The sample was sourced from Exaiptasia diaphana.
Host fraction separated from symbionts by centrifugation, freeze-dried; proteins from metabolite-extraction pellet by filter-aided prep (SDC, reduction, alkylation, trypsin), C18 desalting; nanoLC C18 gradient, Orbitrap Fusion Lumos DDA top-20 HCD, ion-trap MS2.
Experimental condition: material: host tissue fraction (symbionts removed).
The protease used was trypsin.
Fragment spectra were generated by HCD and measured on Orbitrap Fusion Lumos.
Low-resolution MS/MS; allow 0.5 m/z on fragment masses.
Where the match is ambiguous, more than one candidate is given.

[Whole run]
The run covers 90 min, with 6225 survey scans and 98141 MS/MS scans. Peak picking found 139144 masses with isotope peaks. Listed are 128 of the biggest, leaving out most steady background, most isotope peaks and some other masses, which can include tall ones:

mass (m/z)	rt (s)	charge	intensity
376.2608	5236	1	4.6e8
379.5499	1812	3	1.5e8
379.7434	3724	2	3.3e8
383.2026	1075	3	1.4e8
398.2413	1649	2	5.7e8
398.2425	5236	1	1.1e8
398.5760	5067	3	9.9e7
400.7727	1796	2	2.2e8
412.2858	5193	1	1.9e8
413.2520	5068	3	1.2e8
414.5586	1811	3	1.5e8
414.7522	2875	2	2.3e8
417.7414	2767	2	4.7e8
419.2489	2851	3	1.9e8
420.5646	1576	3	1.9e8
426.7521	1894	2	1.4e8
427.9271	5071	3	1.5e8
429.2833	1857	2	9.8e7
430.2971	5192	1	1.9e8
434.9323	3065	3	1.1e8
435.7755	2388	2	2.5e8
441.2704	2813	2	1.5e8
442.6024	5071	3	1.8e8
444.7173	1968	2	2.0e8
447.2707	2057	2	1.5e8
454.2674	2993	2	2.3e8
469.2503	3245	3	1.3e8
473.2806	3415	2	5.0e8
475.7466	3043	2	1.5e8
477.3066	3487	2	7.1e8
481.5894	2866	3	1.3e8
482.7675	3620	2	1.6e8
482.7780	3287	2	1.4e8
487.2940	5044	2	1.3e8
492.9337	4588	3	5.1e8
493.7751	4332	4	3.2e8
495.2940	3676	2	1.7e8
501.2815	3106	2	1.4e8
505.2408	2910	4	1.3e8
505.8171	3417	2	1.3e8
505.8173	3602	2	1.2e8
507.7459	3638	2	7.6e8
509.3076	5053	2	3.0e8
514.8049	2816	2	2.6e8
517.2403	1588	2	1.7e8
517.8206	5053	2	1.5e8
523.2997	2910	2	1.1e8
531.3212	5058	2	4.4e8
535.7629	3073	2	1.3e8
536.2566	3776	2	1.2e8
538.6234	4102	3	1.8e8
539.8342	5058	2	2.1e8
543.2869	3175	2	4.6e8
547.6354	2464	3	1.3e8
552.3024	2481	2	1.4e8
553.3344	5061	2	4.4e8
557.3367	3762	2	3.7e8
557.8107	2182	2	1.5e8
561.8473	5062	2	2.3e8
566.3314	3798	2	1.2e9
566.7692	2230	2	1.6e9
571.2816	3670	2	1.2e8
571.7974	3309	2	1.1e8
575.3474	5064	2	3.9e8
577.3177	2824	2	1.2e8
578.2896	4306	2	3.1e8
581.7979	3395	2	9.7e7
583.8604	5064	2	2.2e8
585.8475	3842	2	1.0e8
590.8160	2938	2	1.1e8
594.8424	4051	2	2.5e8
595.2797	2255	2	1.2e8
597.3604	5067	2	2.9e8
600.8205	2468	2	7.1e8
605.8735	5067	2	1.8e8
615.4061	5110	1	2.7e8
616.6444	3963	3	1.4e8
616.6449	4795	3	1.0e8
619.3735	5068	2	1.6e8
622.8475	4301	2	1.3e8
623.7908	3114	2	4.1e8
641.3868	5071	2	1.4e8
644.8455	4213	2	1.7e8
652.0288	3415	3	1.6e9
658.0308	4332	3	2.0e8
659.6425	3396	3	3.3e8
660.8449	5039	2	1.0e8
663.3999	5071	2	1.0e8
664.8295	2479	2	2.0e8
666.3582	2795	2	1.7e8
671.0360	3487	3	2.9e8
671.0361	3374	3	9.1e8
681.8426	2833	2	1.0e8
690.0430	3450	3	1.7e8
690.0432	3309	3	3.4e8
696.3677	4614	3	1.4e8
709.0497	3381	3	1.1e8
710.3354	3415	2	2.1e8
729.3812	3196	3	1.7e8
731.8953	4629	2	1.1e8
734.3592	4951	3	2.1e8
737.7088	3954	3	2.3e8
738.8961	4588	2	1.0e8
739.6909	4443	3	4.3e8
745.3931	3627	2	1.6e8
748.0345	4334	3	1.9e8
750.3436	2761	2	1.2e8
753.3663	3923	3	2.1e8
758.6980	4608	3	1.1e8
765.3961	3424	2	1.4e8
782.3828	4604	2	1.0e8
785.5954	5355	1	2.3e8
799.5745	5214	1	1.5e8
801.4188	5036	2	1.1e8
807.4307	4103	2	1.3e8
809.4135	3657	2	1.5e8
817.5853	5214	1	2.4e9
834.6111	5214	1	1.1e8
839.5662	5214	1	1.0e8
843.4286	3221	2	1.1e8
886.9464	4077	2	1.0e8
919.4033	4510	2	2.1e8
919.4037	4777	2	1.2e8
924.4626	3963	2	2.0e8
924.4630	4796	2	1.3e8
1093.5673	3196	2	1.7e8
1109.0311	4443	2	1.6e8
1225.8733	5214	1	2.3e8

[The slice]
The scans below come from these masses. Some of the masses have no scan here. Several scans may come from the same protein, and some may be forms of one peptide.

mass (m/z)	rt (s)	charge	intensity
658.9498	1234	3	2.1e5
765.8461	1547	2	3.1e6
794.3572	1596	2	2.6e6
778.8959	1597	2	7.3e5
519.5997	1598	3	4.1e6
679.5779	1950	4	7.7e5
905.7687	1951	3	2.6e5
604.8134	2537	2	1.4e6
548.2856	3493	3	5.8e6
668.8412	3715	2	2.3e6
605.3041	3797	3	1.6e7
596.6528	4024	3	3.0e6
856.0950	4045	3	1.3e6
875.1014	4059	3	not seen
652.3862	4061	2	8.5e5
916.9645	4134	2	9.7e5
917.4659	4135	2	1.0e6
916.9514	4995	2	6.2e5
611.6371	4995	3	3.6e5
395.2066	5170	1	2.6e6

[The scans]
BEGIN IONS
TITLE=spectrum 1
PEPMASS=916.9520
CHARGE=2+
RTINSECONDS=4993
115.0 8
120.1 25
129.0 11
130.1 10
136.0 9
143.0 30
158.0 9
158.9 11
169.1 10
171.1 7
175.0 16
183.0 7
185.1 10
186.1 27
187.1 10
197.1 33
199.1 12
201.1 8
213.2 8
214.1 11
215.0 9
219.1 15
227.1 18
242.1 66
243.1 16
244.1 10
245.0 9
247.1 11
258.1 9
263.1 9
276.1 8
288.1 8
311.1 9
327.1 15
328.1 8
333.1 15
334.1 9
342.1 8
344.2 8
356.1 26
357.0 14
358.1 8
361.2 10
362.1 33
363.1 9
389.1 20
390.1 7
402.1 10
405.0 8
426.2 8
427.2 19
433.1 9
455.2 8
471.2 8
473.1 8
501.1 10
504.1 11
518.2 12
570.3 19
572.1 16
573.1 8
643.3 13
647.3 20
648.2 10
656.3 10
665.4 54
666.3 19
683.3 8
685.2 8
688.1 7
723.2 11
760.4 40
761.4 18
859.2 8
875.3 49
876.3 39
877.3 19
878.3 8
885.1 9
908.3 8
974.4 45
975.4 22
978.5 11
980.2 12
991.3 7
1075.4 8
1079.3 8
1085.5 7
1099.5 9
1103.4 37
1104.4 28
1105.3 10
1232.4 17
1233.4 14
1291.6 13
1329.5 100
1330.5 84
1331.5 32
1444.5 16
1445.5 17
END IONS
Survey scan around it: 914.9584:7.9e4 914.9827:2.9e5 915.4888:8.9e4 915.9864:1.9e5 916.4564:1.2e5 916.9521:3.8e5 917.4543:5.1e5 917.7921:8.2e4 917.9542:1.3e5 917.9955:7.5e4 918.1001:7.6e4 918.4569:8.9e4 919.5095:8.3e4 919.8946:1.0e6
Best match: AAVFDPEEVDIEELTR - 0.99
Fragment matches: 115.0 a2, 120.1 F immonium, 143.0 b2, 158.0 y1-NH3, 175.0 y1, 214.1 a3, 242.1 b3, 276.1 y2, 361.2 a4, 389.1 y3 or b4, 501.1 y4-NH3, 504.1 b5, 518.2 y4, 647.3 y5, 648.2 y5+i, 665.4 y11(2+), 760.4 y6, 761.4 y6+i, 859.2 b8, 875.3 y7, 974.4 y8, 975.4 y8+i, 1085.5 y9-H2O, 1103.4 y9, 1104.4 y9+i, 1232.4 y10, 1233.4 y10+i, 1329.5 y11, 1330.5 y11+i, 1444.5 y12 or b13

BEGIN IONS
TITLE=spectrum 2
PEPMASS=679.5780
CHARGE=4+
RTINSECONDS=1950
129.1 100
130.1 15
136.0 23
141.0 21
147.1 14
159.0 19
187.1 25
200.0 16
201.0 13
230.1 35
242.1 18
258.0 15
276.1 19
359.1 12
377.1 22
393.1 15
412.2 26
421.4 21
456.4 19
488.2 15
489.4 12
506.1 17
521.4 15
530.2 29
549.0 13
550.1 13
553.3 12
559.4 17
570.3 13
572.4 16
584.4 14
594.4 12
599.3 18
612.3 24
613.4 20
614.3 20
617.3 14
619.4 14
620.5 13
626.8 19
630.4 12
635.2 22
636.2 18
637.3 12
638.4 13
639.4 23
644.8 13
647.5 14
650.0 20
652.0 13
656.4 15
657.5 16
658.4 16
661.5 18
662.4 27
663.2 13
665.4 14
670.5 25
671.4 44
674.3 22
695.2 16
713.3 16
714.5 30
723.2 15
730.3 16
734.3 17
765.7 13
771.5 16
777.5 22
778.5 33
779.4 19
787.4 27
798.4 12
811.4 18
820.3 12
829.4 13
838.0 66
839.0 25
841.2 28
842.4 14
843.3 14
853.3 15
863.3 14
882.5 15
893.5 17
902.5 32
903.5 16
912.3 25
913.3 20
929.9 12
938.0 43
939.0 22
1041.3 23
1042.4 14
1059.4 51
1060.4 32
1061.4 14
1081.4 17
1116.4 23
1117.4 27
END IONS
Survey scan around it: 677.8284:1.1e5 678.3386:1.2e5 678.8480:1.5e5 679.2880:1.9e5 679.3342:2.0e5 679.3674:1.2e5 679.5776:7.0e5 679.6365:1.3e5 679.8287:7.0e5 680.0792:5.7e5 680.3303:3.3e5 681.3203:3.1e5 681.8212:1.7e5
Best match: ADAKPETQAETQEEKPVEVEETKE - 0.99
Fragment matches: 159.0 a2, 187.1 b2, 230.1 a3, 242.1 b5(2+), 258.0 b3, 276.1 y2, 377.1 y3, 506.1 y4, 612.3 b6, 635.2 y5, 695.2 b7-H2O, 713.3 b7, 723.2 y12(2+), 734.3 y6, 778.5 y13-H2O(2+), 787.4 y13(2+), 838.0 y14(2+), 841.2 b8, 842.4 b8+i, 863.3 y7, 902.5 y15(2+), 912.3 b9, 938.0 y16(2+), 1059.4 y9, 1060.4 y9+i

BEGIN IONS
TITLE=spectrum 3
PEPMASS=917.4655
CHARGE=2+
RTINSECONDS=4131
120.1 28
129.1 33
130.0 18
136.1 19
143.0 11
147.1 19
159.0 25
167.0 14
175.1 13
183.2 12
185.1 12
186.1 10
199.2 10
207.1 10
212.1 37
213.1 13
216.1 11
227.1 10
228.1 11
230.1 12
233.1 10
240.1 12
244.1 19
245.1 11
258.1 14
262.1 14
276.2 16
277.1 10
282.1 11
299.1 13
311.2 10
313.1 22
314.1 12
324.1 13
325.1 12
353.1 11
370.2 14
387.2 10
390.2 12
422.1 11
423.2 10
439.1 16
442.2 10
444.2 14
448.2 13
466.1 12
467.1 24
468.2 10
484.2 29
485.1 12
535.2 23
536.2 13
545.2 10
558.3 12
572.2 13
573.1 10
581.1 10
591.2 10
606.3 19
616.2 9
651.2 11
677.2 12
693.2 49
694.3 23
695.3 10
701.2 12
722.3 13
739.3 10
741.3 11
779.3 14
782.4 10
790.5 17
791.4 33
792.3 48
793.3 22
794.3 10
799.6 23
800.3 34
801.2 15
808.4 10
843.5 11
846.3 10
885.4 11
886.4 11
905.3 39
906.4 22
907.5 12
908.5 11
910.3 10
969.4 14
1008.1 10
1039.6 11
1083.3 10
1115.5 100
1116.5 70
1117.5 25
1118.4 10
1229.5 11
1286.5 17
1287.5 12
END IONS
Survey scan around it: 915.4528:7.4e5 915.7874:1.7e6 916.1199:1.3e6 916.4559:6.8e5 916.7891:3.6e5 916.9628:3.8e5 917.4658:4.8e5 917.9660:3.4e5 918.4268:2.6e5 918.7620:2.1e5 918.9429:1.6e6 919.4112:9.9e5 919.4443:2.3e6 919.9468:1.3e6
Best match: FSPNTGNPIIVSASWDK isolated at M+1 - 0.99
Fragment matches: 129.1 y1-H2O, 147.1 y1, 159.0 W immonium, 207.1 a2, 262.1 y2, 448.2 y3, 535.2 y4, 558.3 y10(2+), 606.3 y5, 693.2 y6, 694.3 y6+i, 701.2 b7-NH3, 792.3 y7, 793.3 y7+i, 800.3 y15(2+), 843.5 y16(2+), 905.3 y8, 906.4 y8+i, 910.3 b9-H2O, 1115.5 y10, 1116.5 y10+i, 1229.5 y11, 1286.5 y12, 1287.5 y12+i

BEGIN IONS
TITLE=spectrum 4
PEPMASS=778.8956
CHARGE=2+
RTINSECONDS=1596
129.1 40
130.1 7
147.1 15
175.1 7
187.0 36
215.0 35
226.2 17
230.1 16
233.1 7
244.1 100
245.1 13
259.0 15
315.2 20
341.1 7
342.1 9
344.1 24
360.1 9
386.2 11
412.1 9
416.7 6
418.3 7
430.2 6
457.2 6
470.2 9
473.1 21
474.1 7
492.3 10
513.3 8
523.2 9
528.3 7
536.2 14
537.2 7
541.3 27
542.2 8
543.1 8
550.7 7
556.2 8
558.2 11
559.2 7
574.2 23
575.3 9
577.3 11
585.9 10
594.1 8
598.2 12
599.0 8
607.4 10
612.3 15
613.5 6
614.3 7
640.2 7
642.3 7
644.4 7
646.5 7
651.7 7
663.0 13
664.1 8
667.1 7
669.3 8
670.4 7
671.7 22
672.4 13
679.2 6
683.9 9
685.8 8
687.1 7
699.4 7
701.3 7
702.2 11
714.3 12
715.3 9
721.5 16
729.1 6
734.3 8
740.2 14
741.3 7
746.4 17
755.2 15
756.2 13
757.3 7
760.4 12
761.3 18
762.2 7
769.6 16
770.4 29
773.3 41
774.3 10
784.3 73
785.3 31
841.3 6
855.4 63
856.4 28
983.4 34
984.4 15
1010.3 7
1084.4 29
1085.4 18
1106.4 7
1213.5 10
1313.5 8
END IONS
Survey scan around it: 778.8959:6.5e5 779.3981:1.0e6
Best match: DVEETKAPETAAAPK - 0.99
Fragment matches: 129.1 y1-H2O, 147.1 y1, 187.0 a2, 215.0 b2, 226.2 y2-H2O, 244.1 y2, 315.2 y3, 344.1 b3, 386.2 y4, 457.2 y5, 473.1 b4, 474.1 b4+i, 492.3 y10(2+), 541.3 y6-NH3, 542.2 y6-NH3+i, 556.2 b5-H2O, 558.2 y6, 574.2 b5, 575.3 b5+i, 607.4 y12(2+), 669.3 y7-H2O, 671.7 y13(2+), 702.2 b6, 721.5 y14(2+), 755.2 b7-H2O, 773.3 b7, 774.3 b7+i, 784.3 y8, 785.3 y8+i, 855.4 y9, 856.4 y9+i, 983.4 y10, 984.4 y10+i, 1084.4 y11, 1085.4 y11+i, 1213.5 y12, 1313.5 b13

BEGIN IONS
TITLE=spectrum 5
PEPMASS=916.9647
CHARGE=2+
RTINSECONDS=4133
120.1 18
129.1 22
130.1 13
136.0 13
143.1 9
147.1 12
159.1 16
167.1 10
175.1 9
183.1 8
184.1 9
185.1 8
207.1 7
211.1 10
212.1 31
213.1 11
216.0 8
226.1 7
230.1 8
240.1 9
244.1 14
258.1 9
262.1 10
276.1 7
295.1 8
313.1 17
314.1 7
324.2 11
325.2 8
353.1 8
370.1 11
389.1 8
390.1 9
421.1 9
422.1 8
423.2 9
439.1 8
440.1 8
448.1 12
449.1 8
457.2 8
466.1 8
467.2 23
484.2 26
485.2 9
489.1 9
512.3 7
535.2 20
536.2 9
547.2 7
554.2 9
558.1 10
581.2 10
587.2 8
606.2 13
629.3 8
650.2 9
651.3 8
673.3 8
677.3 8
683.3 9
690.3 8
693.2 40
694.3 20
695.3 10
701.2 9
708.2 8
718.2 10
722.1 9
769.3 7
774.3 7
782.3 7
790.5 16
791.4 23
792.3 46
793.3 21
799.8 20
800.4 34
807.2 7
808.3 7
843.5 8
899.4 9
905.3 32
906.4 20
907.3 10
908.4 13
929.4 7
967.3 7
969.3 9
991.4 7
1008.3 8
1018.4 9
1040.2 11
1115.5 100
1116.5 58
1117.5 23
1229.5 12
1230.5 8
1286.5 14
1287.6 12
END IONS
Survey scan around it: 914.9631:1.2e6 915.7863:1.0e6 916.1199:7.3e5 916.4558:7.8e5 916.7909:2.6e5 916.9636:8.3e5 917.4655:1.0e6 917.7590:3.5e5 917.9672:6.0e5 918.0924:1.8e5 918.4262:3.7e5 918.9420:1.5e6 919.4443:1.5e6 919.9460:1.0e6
Best match: FSPNTGNPIIVSASWDK - 0.99
Fragment matches: 147.1 y1, 159.1 W immonium, 207.1 a2, 262.1 y2, 448.1 y3, 535.2 y4, 536.2 y4+i, 547.2 b5, 587.2 b6-NH3, 606.2 y5, 690.3 a7, 693.2 y6, 694.3 y6+i, 701.2 b7-NH3, 718.2 b7, 774.3 y7-H2O, 792.3 y7, 793.3 y7+i, 799.8 y15(2+), 843.5 y16(2+), 905.3 y8, 906.4 y8+i, 1018.4 y9, 1115.5 y10, 1116.5 y10+i, 1229.5 y11, 1230.5 y11+i, 1286.5 y12, 1287.6 y12+i

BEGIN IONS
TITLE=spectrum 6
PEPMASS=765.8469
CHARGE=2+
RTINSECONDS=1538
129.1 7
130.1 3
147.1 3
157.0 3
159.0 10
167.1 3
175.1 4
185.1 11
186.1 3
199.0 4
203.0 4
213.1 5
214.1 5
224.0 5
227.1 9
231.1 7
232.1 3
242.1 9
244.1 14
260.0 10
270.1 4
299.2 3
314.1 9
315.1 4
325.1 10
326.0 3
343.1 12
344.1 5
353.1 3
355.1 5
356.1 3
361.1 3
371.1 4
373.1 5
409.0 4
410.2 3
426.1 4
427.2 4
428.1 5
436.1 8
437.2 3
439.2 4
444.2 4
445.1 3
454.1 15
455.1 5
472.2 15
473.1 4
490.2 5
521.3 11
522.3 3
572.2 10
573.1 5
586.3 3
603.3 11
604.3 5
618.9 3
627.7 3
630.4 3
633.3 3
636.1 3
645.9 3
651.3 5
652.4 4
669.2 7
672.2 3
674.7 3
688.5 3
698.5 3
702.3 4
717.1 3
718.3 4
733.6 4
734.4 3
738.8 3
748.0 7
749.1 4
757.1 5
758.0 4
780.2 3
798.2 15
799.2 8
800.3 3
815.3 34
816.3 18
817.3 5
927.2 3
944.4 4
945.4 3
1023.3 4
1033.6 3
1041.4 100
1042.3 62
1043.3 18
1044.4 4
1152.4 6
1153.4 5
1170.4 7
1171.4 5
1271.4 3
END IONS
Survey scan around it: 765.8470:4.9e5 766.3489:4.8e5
Best match: TGTTEPEPDTEEPK - 0.99
Fragment matches: 129.1 y1-H2O, 147.1 y1, 159.0 b2, 227.1 y2-NH3, 242.1 b3-H2O, 244.1 y2, 260.0 b3, 343.1 b4-H2O, 355.1 y3-H2O, 361.1 b4, 373.1 y3, 472.2 b5-H2O, 473.1 b5-H2O+i, 490.2 b5, 521.3 y9(2+), 603.3 y5, 604.3 y5+i, 718.3 y6, 815.3 y7, 816.3 y7+i, 944.4 y8, 945.4 y8+i, 1041.4 y9, 1042.3 y9+i, 1152.4 y10-H2O, 1170.4 y10, 1171.4 y10+i, 1271.4 y11

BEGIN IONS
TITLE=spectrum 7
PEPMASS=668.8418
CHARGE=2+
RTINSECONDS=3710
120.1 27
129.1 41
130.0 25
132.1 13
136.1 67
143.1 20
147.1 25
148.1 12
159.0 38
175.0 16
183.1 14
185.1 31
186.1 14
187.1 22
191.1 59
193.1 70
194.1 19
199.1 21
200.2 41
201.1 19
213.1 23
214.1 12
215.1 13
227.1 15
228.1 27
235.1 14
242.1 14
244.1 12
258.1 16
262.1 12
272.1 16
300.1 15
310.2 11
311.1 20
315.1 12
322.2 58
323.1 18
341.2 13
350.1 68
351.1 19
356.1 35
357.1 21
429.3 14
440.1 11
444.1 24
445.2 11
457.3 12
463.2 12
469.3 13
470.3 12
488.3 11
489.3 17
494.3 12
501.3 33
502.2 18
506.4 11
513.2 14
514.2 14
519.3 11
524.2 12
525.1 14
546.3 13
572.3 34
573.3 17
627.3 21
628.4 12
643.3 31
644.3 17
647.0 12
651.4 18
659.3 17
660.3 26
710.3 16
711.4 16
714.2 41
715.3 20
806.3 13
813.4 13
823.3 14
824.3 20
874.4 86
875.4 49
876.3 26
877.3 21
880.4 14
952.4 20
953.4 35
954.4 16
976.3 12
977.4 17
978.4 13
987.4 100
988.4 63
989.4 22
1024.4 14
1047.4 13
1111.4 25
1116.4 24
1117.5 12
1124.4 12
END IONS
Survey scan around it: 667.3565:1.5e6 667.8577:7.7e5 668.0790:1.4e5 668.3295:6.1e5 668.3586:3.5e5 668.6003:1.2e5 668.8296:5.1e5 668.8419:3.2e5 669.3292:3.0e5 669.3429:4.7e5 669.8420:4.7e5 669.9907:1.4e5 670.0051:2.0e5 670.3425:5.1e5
Best match: YWLC(cam)AAAGPSIK - 0.99
Fragment matches: 129.1 y1-H2O, 147.1 y1, 159.0 W immonium, 242.1 y2-H2O, 322.2 a2 or y7(2+), 350.1 b2, 351.1 b2+i, 444.1 y4, 463.2 b3, 494.3 y10(2+), 501.3 y5, 572.3 y6, 573.3 y6+i, 643.3 y7, 644.3 y7+i, 714.2 y8, 715.3 y8+i, 874.4 y9, 875.4 y9+i, 987.4 y10, 988.4 y10+i

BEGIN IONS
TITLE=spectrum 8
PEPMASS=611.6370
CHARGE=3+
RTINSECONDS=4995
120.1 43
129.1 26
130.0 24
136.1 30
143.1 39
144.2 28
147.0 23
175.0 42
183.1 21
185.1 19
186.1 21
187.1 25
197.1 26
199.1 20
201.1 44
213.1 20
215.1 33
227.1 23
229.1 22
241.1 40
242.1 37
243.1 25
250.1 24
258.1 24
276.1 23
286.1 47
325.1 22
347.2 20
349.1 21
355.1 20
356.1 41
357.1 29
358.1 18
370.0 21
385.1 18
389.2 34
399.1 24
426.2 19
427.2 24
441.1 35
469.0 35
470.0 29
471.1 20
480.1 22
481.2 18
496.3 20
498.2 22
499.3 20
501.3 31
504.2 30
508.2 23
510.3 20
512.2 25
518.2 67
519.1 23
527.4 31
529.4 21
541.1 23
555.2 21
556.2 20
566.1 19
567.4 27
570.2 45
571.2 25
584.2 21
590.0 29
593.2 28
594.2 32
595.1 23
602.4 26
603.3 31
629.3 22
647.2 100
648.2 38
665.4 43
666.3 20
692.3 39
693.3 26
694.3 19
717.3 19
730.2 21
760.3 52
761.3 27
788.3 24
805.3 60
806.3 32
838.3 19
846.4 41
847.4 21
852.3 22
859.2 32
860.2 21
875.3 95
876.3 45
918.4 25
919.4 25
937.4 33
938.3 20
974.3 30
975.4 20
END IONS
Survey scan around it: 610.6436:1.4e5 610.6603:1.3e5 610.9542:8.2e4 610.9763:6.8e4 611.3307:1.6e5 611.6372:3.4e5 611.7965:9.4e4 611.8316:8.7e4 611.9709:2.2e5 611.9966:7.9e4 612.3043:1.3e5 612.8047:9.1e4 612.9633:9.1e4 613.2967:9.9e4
The same neutral mass as scan 1, in a different charge state and at about the same time. The peaks in common include scan 1's y1, y2, y4, y5, y6, y7, y8 and y11(2+).
Best match: AAVFDPEEVDIEELTR - 0.99
Fragment matches: 120.1 F immonium, 143.1 b2, 175.0 y1, 258.1 y2-H2O, 276.1 y2, 389.2 y3, 504.2 b5, 518.2 y4, 519.1 y4+i, 594.2 b11(2+), 629.3 y5-H2O, 647.2 y5, 648.2 y5+i, 665.4 y11(2+), 730.2 b7, 760.3 y6, 761.3 y6+i, 846.4 y14(2+), 859.2 b8, 860.2 b8+i, 875.3 y7, 876.3 y7+i, 974.3 y8, 975.4 y8+i

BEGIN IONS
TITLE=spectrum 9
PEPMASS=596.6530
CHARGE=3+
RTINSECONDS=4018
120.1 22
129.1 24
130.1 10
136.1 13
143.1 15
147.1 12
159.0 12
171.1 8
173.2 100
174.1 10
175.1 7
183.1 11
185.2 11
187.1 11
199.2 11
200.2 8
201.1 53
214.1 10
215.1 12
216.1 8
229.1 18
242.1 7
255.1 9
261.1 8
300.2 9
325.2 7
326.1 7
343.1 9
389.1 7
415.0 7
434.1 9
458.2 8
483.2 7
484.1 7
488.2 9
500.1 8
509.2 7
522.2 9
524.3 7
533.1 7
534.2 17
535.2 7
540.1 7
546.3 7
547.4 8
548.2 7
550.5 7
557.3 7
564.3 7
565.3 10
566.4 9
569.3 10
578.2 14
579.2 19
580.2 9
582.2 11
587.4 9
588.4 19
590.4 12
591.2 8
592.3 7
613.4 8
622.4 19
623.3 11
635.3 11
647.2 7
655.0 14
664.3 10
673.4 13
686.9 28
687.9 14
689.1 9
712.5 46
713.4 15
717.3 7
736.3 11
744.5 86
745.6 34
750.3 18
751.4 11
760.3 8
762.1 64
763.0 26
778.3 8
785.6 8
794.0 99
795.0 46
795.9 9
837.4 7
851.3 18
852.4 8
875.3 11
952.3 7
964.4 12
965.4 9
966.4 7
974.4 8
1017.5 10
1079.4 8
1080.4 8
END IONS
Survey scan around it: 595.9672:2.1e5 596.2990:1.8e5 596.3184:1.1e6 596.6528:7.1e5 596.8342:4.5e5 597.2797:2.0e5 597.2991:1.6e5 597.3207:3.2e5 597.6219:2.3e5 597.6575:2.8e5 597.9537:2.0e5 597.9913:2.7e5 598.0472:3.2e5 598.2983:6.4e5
Best match: SLVDELRPEIINM(ox)GGK isolated at M+1 - 0.99
Fragment matches: 129.1 y1-H2O, 147.1 y1, 173.2 a2, 183.1 b2-H2O, 187.1 y2-NH3, 201.1 b2, 261.1 y3, 300.2 b3, 522.2 y5, 590.4 parent-H2O(3+), 622.4 y11(2+), 635.3 y6, 686.9 y12(2+), 744.5 y13(2+), 794.0 y14(2+), 974.4 y9

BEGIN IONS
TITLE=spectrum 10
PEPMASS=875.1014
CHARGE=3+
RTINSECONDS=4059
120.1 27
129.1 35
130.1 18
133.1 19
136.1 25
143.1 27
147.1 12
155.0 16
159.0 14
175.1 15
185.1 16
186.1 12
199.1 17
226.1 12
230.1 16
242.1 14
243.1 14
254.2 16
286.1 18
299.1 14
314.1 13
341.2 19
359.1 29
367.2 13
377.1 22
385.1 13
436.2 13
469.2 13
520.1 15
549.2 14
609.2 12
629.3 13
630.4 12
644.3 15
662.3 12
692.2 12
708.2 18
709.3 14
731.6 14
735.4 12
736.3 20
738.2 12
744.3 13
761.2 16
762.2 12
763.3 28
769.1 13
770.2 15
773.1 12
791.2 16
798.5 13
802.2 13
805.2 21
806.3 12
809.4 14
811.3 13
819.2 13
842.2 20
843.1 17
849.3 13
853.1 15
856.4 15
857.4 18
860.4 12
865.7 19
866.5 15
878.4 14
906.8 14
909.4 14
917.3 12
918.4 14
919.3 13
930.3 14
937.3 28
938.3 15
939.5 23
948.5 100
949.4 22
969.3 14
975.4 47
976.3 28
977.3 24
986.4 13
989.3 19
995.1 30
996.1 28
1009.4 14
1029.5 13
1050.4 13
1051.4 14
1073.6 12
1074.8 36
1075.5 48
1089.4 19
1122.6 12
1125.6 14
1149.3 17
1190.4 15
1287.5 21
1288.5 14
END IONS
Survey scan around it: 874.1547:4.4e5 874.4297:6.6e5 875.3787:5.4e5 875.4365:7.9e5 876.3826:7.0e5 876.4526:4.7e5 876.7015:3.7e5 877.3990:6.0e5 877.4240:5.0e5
Best match: (cam)-GHNGWVTQIATNPTNPDTILSSSR - 0.40 or GH(cam)NGWVTQIATNPTNPDTILSSSR - 0.30
Fragment matches, taking the likeliest candidate: 159.0 W immonium, 175.1 y1 or y3(2+), 436.2 y4, 469.2 b8(2+), 549.2 y5, 609.2 b5, 644.3 y12(2+) or y6-H2O, 662.3 y6, 708.2 b6, 763.3 y7, 809.4 b7, 878.4 y8, 937.3 b8, 938.3 b8+i, 975.4 y9, 976.3 y9+i, 1050.4 b9, 1089.4 y10, 1190.4 y11, 1287.5 y12, 1288.5 y12+i

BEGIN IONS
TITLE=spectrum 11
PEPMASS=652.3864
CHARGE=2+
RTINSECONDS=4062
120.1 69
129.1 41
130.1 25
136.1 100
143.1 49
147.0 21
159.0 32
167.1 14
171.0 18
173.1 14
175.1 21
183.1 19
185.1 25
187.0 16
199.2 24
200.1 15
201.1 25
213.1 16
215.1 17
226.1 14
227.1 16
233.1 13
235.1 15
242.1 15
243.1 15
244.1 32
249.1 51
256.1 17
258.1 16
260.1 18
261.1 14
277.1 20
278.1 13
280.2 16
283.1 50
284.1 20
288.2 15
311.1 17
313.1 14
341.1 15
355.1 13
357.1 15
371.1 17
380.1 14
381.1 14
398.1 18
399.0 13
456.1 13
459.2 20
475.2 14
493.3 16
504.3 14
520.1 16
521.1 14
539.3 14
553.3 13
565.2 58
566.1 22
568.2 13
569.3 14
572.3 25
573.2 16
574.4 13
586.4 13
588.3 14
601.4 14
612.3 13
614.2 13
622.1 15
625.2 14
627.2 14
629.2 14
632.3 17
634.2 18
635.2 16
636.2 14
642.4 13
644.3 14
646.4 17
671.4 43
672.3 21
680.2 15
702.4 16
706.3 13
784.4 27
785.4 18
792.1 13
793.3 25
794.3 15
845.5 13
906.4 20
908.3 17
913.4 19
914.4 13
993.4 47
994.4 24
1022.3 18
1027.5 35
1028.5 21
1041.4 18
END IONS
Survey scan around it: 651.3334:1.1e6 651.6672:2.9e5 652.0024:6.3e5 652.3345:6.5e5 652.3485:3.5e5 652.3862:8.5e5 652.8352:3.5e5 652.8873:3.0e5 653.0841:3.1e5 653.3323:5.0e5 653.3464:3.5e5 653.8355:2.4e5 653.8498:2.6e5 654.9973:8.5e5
Best match: LYNEIVLAQLK - 0.99
Fragment matches: 129.1 y1-H2O, 136.1 Y immonium, 147.0 y1, 242.1 y2-H2O, 249.1 a2, 260.1 y2, 277.1 b2, 371.1 y3-NH3, 459.2 y4, 520.1 b4, 572.3 y5, 671.4 y6, 672.3 y6+i, 784.4 y7, 845.5 b7, 1027.5 y9, 1028.5 y9+i

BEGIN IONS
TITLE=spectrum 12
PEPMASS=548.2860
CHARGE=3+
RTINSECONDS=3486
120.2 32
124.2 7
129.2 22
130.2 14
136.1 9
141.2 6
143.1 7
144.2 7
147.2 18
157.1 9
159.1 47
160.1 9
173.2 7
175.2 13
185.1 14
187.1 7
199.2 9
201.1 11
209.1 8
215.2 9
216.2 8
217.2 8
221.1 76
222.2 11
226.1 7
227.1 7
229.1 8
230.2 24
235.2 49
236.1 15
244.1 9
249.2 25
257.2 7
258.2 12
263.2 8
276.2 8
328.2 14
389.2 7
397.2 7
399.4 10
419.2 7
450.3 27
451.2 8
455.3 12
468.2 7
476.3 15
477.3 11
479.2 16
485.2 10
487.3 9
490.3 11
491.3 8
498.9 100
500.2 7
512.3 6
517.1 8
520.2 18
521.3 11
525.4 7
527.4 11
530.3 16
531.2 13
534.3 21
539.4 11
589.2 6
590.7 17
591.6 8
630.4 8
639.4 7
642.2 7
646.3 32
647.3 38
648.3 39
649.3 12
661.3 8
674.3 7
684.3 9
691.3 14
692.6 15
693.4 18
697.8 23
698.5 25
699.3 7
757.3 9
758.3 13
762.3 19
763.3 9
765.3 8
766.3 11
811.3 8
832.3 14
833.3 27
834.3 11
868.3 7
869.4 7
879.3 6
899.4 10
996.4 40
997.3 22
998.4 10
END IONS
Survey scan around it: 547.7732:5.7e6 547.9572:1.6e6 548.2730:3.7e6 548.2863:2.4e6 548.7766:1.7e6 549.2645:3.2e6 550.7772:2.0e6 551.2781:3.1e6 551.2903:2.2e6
Best match: TFVDLAPHAC(cam)SGLVR - 0.99
Fragment matches: 120.2 F immonium, 157.1 y1-H2O, 175.2 y1, 221.1 a2, 249.2 b2, 450.3 y8(2+), 498.9 y9(2+), 534.3 y10(2+), 647.3 b6, 648.3 y12(2+), 674.3 y6-NH3, 691.3 y6, 697.8 y13(2+), 762.3 y7, 763.3 y7+i, 899.4 y8, 996.4 y9, 997.3 y9+i

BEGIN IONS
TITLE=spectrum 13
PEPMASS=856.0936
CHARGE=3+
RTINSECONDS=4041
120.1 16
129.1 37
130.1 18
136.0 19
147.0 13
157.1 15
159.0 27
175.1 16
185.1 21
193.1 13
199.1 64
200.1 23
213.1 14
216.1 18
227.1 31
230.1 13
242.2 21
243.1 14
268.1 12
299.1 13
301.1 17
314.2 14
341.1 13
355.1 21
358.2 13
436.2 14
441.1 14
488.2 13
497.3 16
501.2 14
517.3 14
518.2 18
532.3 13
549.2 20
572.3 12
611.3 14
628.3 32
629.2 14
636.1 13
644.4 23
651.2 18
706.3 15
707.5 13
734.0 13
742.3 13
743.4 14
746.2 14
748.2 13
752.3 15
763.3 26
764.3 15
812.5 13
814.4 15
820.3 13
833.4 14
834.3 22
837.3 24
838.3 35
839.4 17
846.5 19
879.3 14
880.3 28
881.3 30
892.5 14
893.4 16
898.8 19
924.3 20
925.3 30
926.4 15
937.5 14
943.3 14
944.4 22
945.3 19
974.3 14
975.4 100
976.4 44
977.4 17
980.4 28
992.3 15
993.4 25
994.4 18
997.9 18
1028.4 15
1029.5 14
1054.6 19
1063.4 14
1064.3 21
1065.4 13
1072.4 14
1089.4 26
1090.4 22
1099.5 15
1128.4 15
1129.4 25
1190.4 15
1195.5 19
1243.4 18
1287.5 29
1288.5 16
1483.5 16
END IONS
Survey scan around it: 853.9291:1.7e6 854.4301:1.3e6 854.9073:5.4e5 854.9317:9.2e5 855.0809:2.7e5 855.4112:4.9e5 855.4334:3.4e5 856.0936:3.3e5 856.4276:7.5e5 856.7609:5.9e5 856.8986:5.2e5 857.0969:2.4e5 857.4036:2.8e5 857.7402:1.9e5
Best match: GHNGWVTQIATNPTNPDTILSSSR - 0.99
Fragment matches: 159.0 W immonium, 175.1 y1 or y3(2+), 436.2 y4, 497.3 b9(2+), 549.2 y5, 644.4 y12(2+) or y6-H2O, 651.2 b6, 752.3 b7, 763.3 y7, 764.3 y7+i, 880.3 b8, 893.4 b17-H2O(2+), 975.4 y9, 976.4 y9+i, 993.4 b9, 994.4 b9+i, 1064.3 b10, 1065.4 b10+i, 1089.4 y10, 1090.4 y10+i, 1129.4 y21(2+), 1190.4 y11, 1287.5 y12, 1288.5 y12+i

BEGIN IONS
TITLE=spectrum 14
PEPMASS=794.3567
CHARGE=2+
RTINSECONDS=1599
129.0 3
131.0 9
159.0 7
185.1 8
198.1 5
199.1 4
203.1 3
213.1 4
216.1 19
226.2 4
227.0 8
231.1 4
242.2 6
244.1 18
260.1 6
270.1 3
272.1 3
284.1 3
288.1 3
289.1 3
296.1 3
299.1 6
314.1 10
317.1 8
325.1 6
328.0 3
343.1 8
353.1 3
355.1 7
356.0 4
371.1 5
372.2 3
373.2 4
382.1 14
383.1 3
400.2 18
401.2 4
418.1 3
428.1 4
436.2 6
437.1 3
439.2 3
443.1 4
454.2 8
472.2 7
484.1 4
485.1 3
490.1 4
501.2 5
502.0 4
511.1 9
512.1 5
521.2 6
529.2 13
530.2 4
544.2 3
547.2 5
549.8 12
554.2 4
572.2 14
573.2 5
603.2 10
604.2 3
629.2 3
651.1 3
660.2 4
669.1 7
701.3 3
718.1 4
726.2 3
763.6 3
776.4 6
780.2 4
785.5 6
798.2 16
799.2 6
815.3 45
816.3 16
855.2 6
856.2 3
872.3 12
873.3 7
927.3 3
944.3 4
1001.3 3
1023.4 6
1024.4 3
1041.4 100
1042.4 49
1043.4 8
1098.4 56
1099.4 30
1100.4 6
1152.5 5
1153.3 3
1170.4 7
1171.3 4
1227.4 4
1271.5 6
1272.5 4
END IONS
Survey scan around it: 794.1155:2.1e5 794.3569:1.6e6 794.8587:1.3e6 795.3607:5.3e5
Relative to scan 6, this peptide measures about 57.02 Da heavier. Shared peaks include scan 6's y2, y3, y5, y7, y8, y9, y10 and y11. Moved by the same mass: scan 6's b2 to 216.1, b3 to 317.1, b4 to 418.1, b5 to 547.2.
Best match: (cam)-TGTTEPEPDTEEPK - 0.85
Fragment matches: 129.0 y1-H2O, 131.0 a1, 159.0 b1, 198.1 b2-H2O, 216.1 b2, 226.2 y2-H2O, 227.0 y2-NH3, 244.1 y2, 289.1 a3, 299.1 b3-H2O, 317.1 b3, 355.1 y3-H2O, 373.2 y3, 400.2 b4-H2O, 401.2 b4-H2O+i, 418.1 b4, 484.1 y4-H2O, 529.2 b5-H2O, 547.2 b5, 603.2 y5, 604.2 y5+i, 701.3 y6-NH3, 815.3 y7, 816.3 y7+i, 927.3 y8-NH3, 944.3 y8, 1023.4 y9-H2O, 1041.4 y9, 1042.4 y9+i, 1152.5 y10-H2O, 1153.3 y10-H2O+i, 1170.4 y10, 1171.3 y10+i, 1271.5 y11, 1272.5 y11+i

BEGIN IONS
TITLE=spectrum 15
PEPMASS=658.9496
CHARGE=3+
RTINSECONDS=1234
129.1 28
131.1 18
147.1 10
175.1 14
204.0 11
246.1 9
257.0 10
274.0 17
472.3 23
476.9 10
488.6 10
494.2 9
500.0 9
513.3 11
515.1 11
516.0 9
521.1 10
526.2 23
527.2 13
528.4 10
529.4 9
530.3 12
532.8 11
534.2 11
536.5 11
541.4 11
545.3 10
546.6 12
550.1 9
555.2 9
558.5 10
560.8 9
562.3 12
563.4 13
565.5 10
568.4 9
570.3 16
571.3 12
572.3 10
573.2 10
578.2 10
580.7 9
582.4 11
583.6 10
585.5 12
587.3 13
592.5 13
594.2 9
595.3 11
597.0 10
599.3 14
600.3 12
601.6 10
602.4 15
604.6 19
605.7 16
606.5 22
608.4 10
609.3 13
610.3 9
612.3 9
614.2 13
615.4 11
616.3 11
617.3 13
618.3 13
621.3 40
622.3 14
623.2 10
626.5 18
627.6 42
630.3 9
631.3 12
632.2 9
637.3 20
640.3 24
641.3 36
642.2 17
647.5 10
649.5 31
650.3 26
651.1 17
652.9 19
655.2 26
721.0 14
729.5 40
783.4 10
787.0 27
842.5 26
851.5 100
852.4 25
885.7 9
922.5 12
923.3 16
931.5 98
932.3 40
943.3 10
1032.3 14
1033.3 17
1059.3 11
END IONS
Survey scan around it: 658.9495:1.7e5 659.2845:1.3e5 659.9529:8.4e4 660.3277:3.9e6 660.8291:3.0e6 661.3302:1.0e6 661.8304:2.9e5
Best match: LC(cam)EDQRDDC(cam)KESYTR - 0.99
Fragment matches: 175.1 y1, 246.1 a2, 274.0 b2, 472.3 y7(2+), 526.2 y4, 587.3 y9(2+), 597.0 b9(2+), 621.3 y14(3+), 655.2 y5, 729.5 y11(2+), 783.4 y6, 787.0 y12(2+), 851.5 y13(2+), 931.5 y14(2+), 943.3 y7

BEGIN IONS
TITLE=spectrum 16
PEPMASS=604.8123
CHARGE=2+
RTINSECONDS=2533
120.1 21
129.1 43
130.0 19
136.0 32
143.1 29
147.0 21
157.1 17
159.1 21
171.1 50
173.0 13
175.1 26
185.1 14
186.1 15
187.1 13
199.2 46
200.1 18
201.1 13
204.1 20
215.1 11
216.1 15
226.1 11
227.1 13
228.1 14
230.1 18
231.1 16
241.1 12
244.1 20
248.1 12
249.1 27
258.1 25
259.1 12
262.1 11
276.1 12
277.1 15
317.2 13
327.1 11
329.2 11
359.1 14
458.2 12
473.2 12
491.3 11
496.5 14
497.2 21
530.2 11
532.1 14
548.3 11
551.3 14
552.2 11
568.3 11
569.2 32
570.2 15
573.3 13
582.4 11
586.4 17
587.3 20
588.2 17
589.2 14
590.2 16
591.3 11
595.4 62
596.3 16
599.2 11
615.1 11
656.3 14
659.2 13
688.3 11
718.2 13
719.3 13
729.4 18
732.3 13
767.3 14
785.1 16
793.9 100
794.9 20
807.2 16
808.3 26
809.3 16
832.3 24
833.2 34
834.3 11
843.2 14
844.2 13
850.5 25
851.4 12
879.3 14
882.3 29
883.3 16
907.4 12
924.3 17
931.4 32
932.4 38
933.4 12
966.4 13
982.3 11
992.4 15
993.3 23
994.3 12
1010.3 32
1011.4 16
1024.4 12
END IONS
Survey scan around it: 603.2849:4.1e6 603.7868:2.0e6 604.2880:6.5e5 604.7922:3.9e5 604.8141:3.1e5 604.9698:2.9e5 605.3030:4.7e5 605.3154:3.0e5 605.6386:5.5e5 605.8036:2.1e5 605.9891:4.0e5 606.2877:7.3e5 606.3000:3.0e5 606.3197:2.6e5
Best match: VVQDDTSFIGK - 0.99
Fragment matches: 120.1 F immonium, 129.1 y1-H2O, 147.0 y1, 171.1 a2, 199.2 b2, 204.1 y2, 317.2 y3, 327.1 b3, 551.3 y5, 595.4 parent-H2O(2+), 767.3 y7, 882.3 y8, 883.3 y8+i, 1010.3 y9, 1011.4 y9+i

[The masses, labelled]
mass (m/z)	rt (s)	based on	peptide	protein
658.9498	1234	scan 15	LC(cam)EDQRDDC(cam)KESYTR	ShKT domain-containing protein (A0A913WYN1)
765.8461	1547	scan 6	TGTTEPEPDTEEPK	Uncharacterized protein (A0A913WSS2)
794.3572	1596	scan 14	(cam)-TGTTEPEPDTEEPK	Uncharacterized protein (A0A913WSS2)
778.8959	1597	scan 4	DVEETKAPETAAAPK	Uncharacterized protein (A0A913WSS2)
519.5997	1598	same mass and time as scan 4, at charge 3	DVEETKAPETAAAPK	Uncharacterized protein (A0A913WSS2)
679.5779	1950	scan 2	ADAKPETQAETQEEKPVEVEETKE	Uncharacterized protein (A0A913WSS2)
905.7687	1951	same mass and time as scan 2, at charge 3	ADAKPETQAETQEEKPVEVEETKE	Uncharacterized protein (A0A913WSS2)
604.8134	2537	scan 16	VVQDDTSFIGK	NADPH--cytochrome P450 reductase (A0A913Y6B4)
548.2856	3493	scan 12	TFVDLAPHAC(cam)SGLVR	ShKT domain-containing protein (A0A913WYN1)
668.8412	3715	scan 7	YWLC(cam)AAAGPSIK	Small ribosomal subunit protein RACK1 (A0A913WTH7)
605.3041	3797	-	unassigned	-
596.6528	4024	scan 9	SLVDELRPEIINM(ox)GGK isolated at M+1	Small ribosomal subunit protein RACK1 (A0A913WTH7)
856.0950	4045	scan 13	GHNGWVTQIATNPTNPDTILSSSR	Small ribosomal subunit protein RACK1 (A0A913WTH7)
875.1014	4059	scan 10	(cam)-GHNGWVTQIATNPTNPDTILSSSR (only a guess)	Small ribosomal subunit protein RACK1 (A0A913WTH7), if the peptide is right
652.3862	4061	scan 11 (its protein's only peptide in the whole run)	LYNEIVLAQLK	alpha-L-fucosidase (A0A913XAG1) (rests on one peptide)
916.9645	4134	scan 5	FSPNTGNPIIVSASWDK	Small ribosomal subunit protein RACK1 (A0A913WTH7)
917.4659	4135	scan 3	FSPNTGNPIIVSASWDK isolated at M+1	Small ribosomal subunit protein RACK1 (A0A913WTH7)
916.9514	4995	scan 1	AAVFDPEEVDIEELTR	NADPH--cytochrome P450 reductase (A0A913Y6B4)
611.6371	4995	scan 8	AAVFDPEEVDIEELTR	NADPH--cytochrome P450 reductase (A0A913Y6B4)
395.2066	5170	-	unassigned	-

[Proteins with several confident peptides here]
- Scans 1, 8 and 16: 2 peptides of NADPH--cytochrome P450 reductase (A0A913Y6B4). These scans cover residues 56-66 and 103-118 of its 674 residues.
- Scans 2, 4, 6 and 14: 3 peptides of Uncharacterized protein (A0A913WSS2). These scans cover residues 10-48 and 87-100 of its 134 residues.
- Scans 3, 5, 7, 9 and 13: 4 peptides of Small ribosomal subunit protein RACK1 (A0A913WTH7). These scans cover residues 13-36, 156-172, 246-257 and 265-280 of its 315 residues. Scan 10 may belong here too.
- Scans 12 and 15: 2 peptides of ShKT domain-containing protein (A0A913WYN1). These scans cover residues 53-67 and 111-125 of its 157 residues.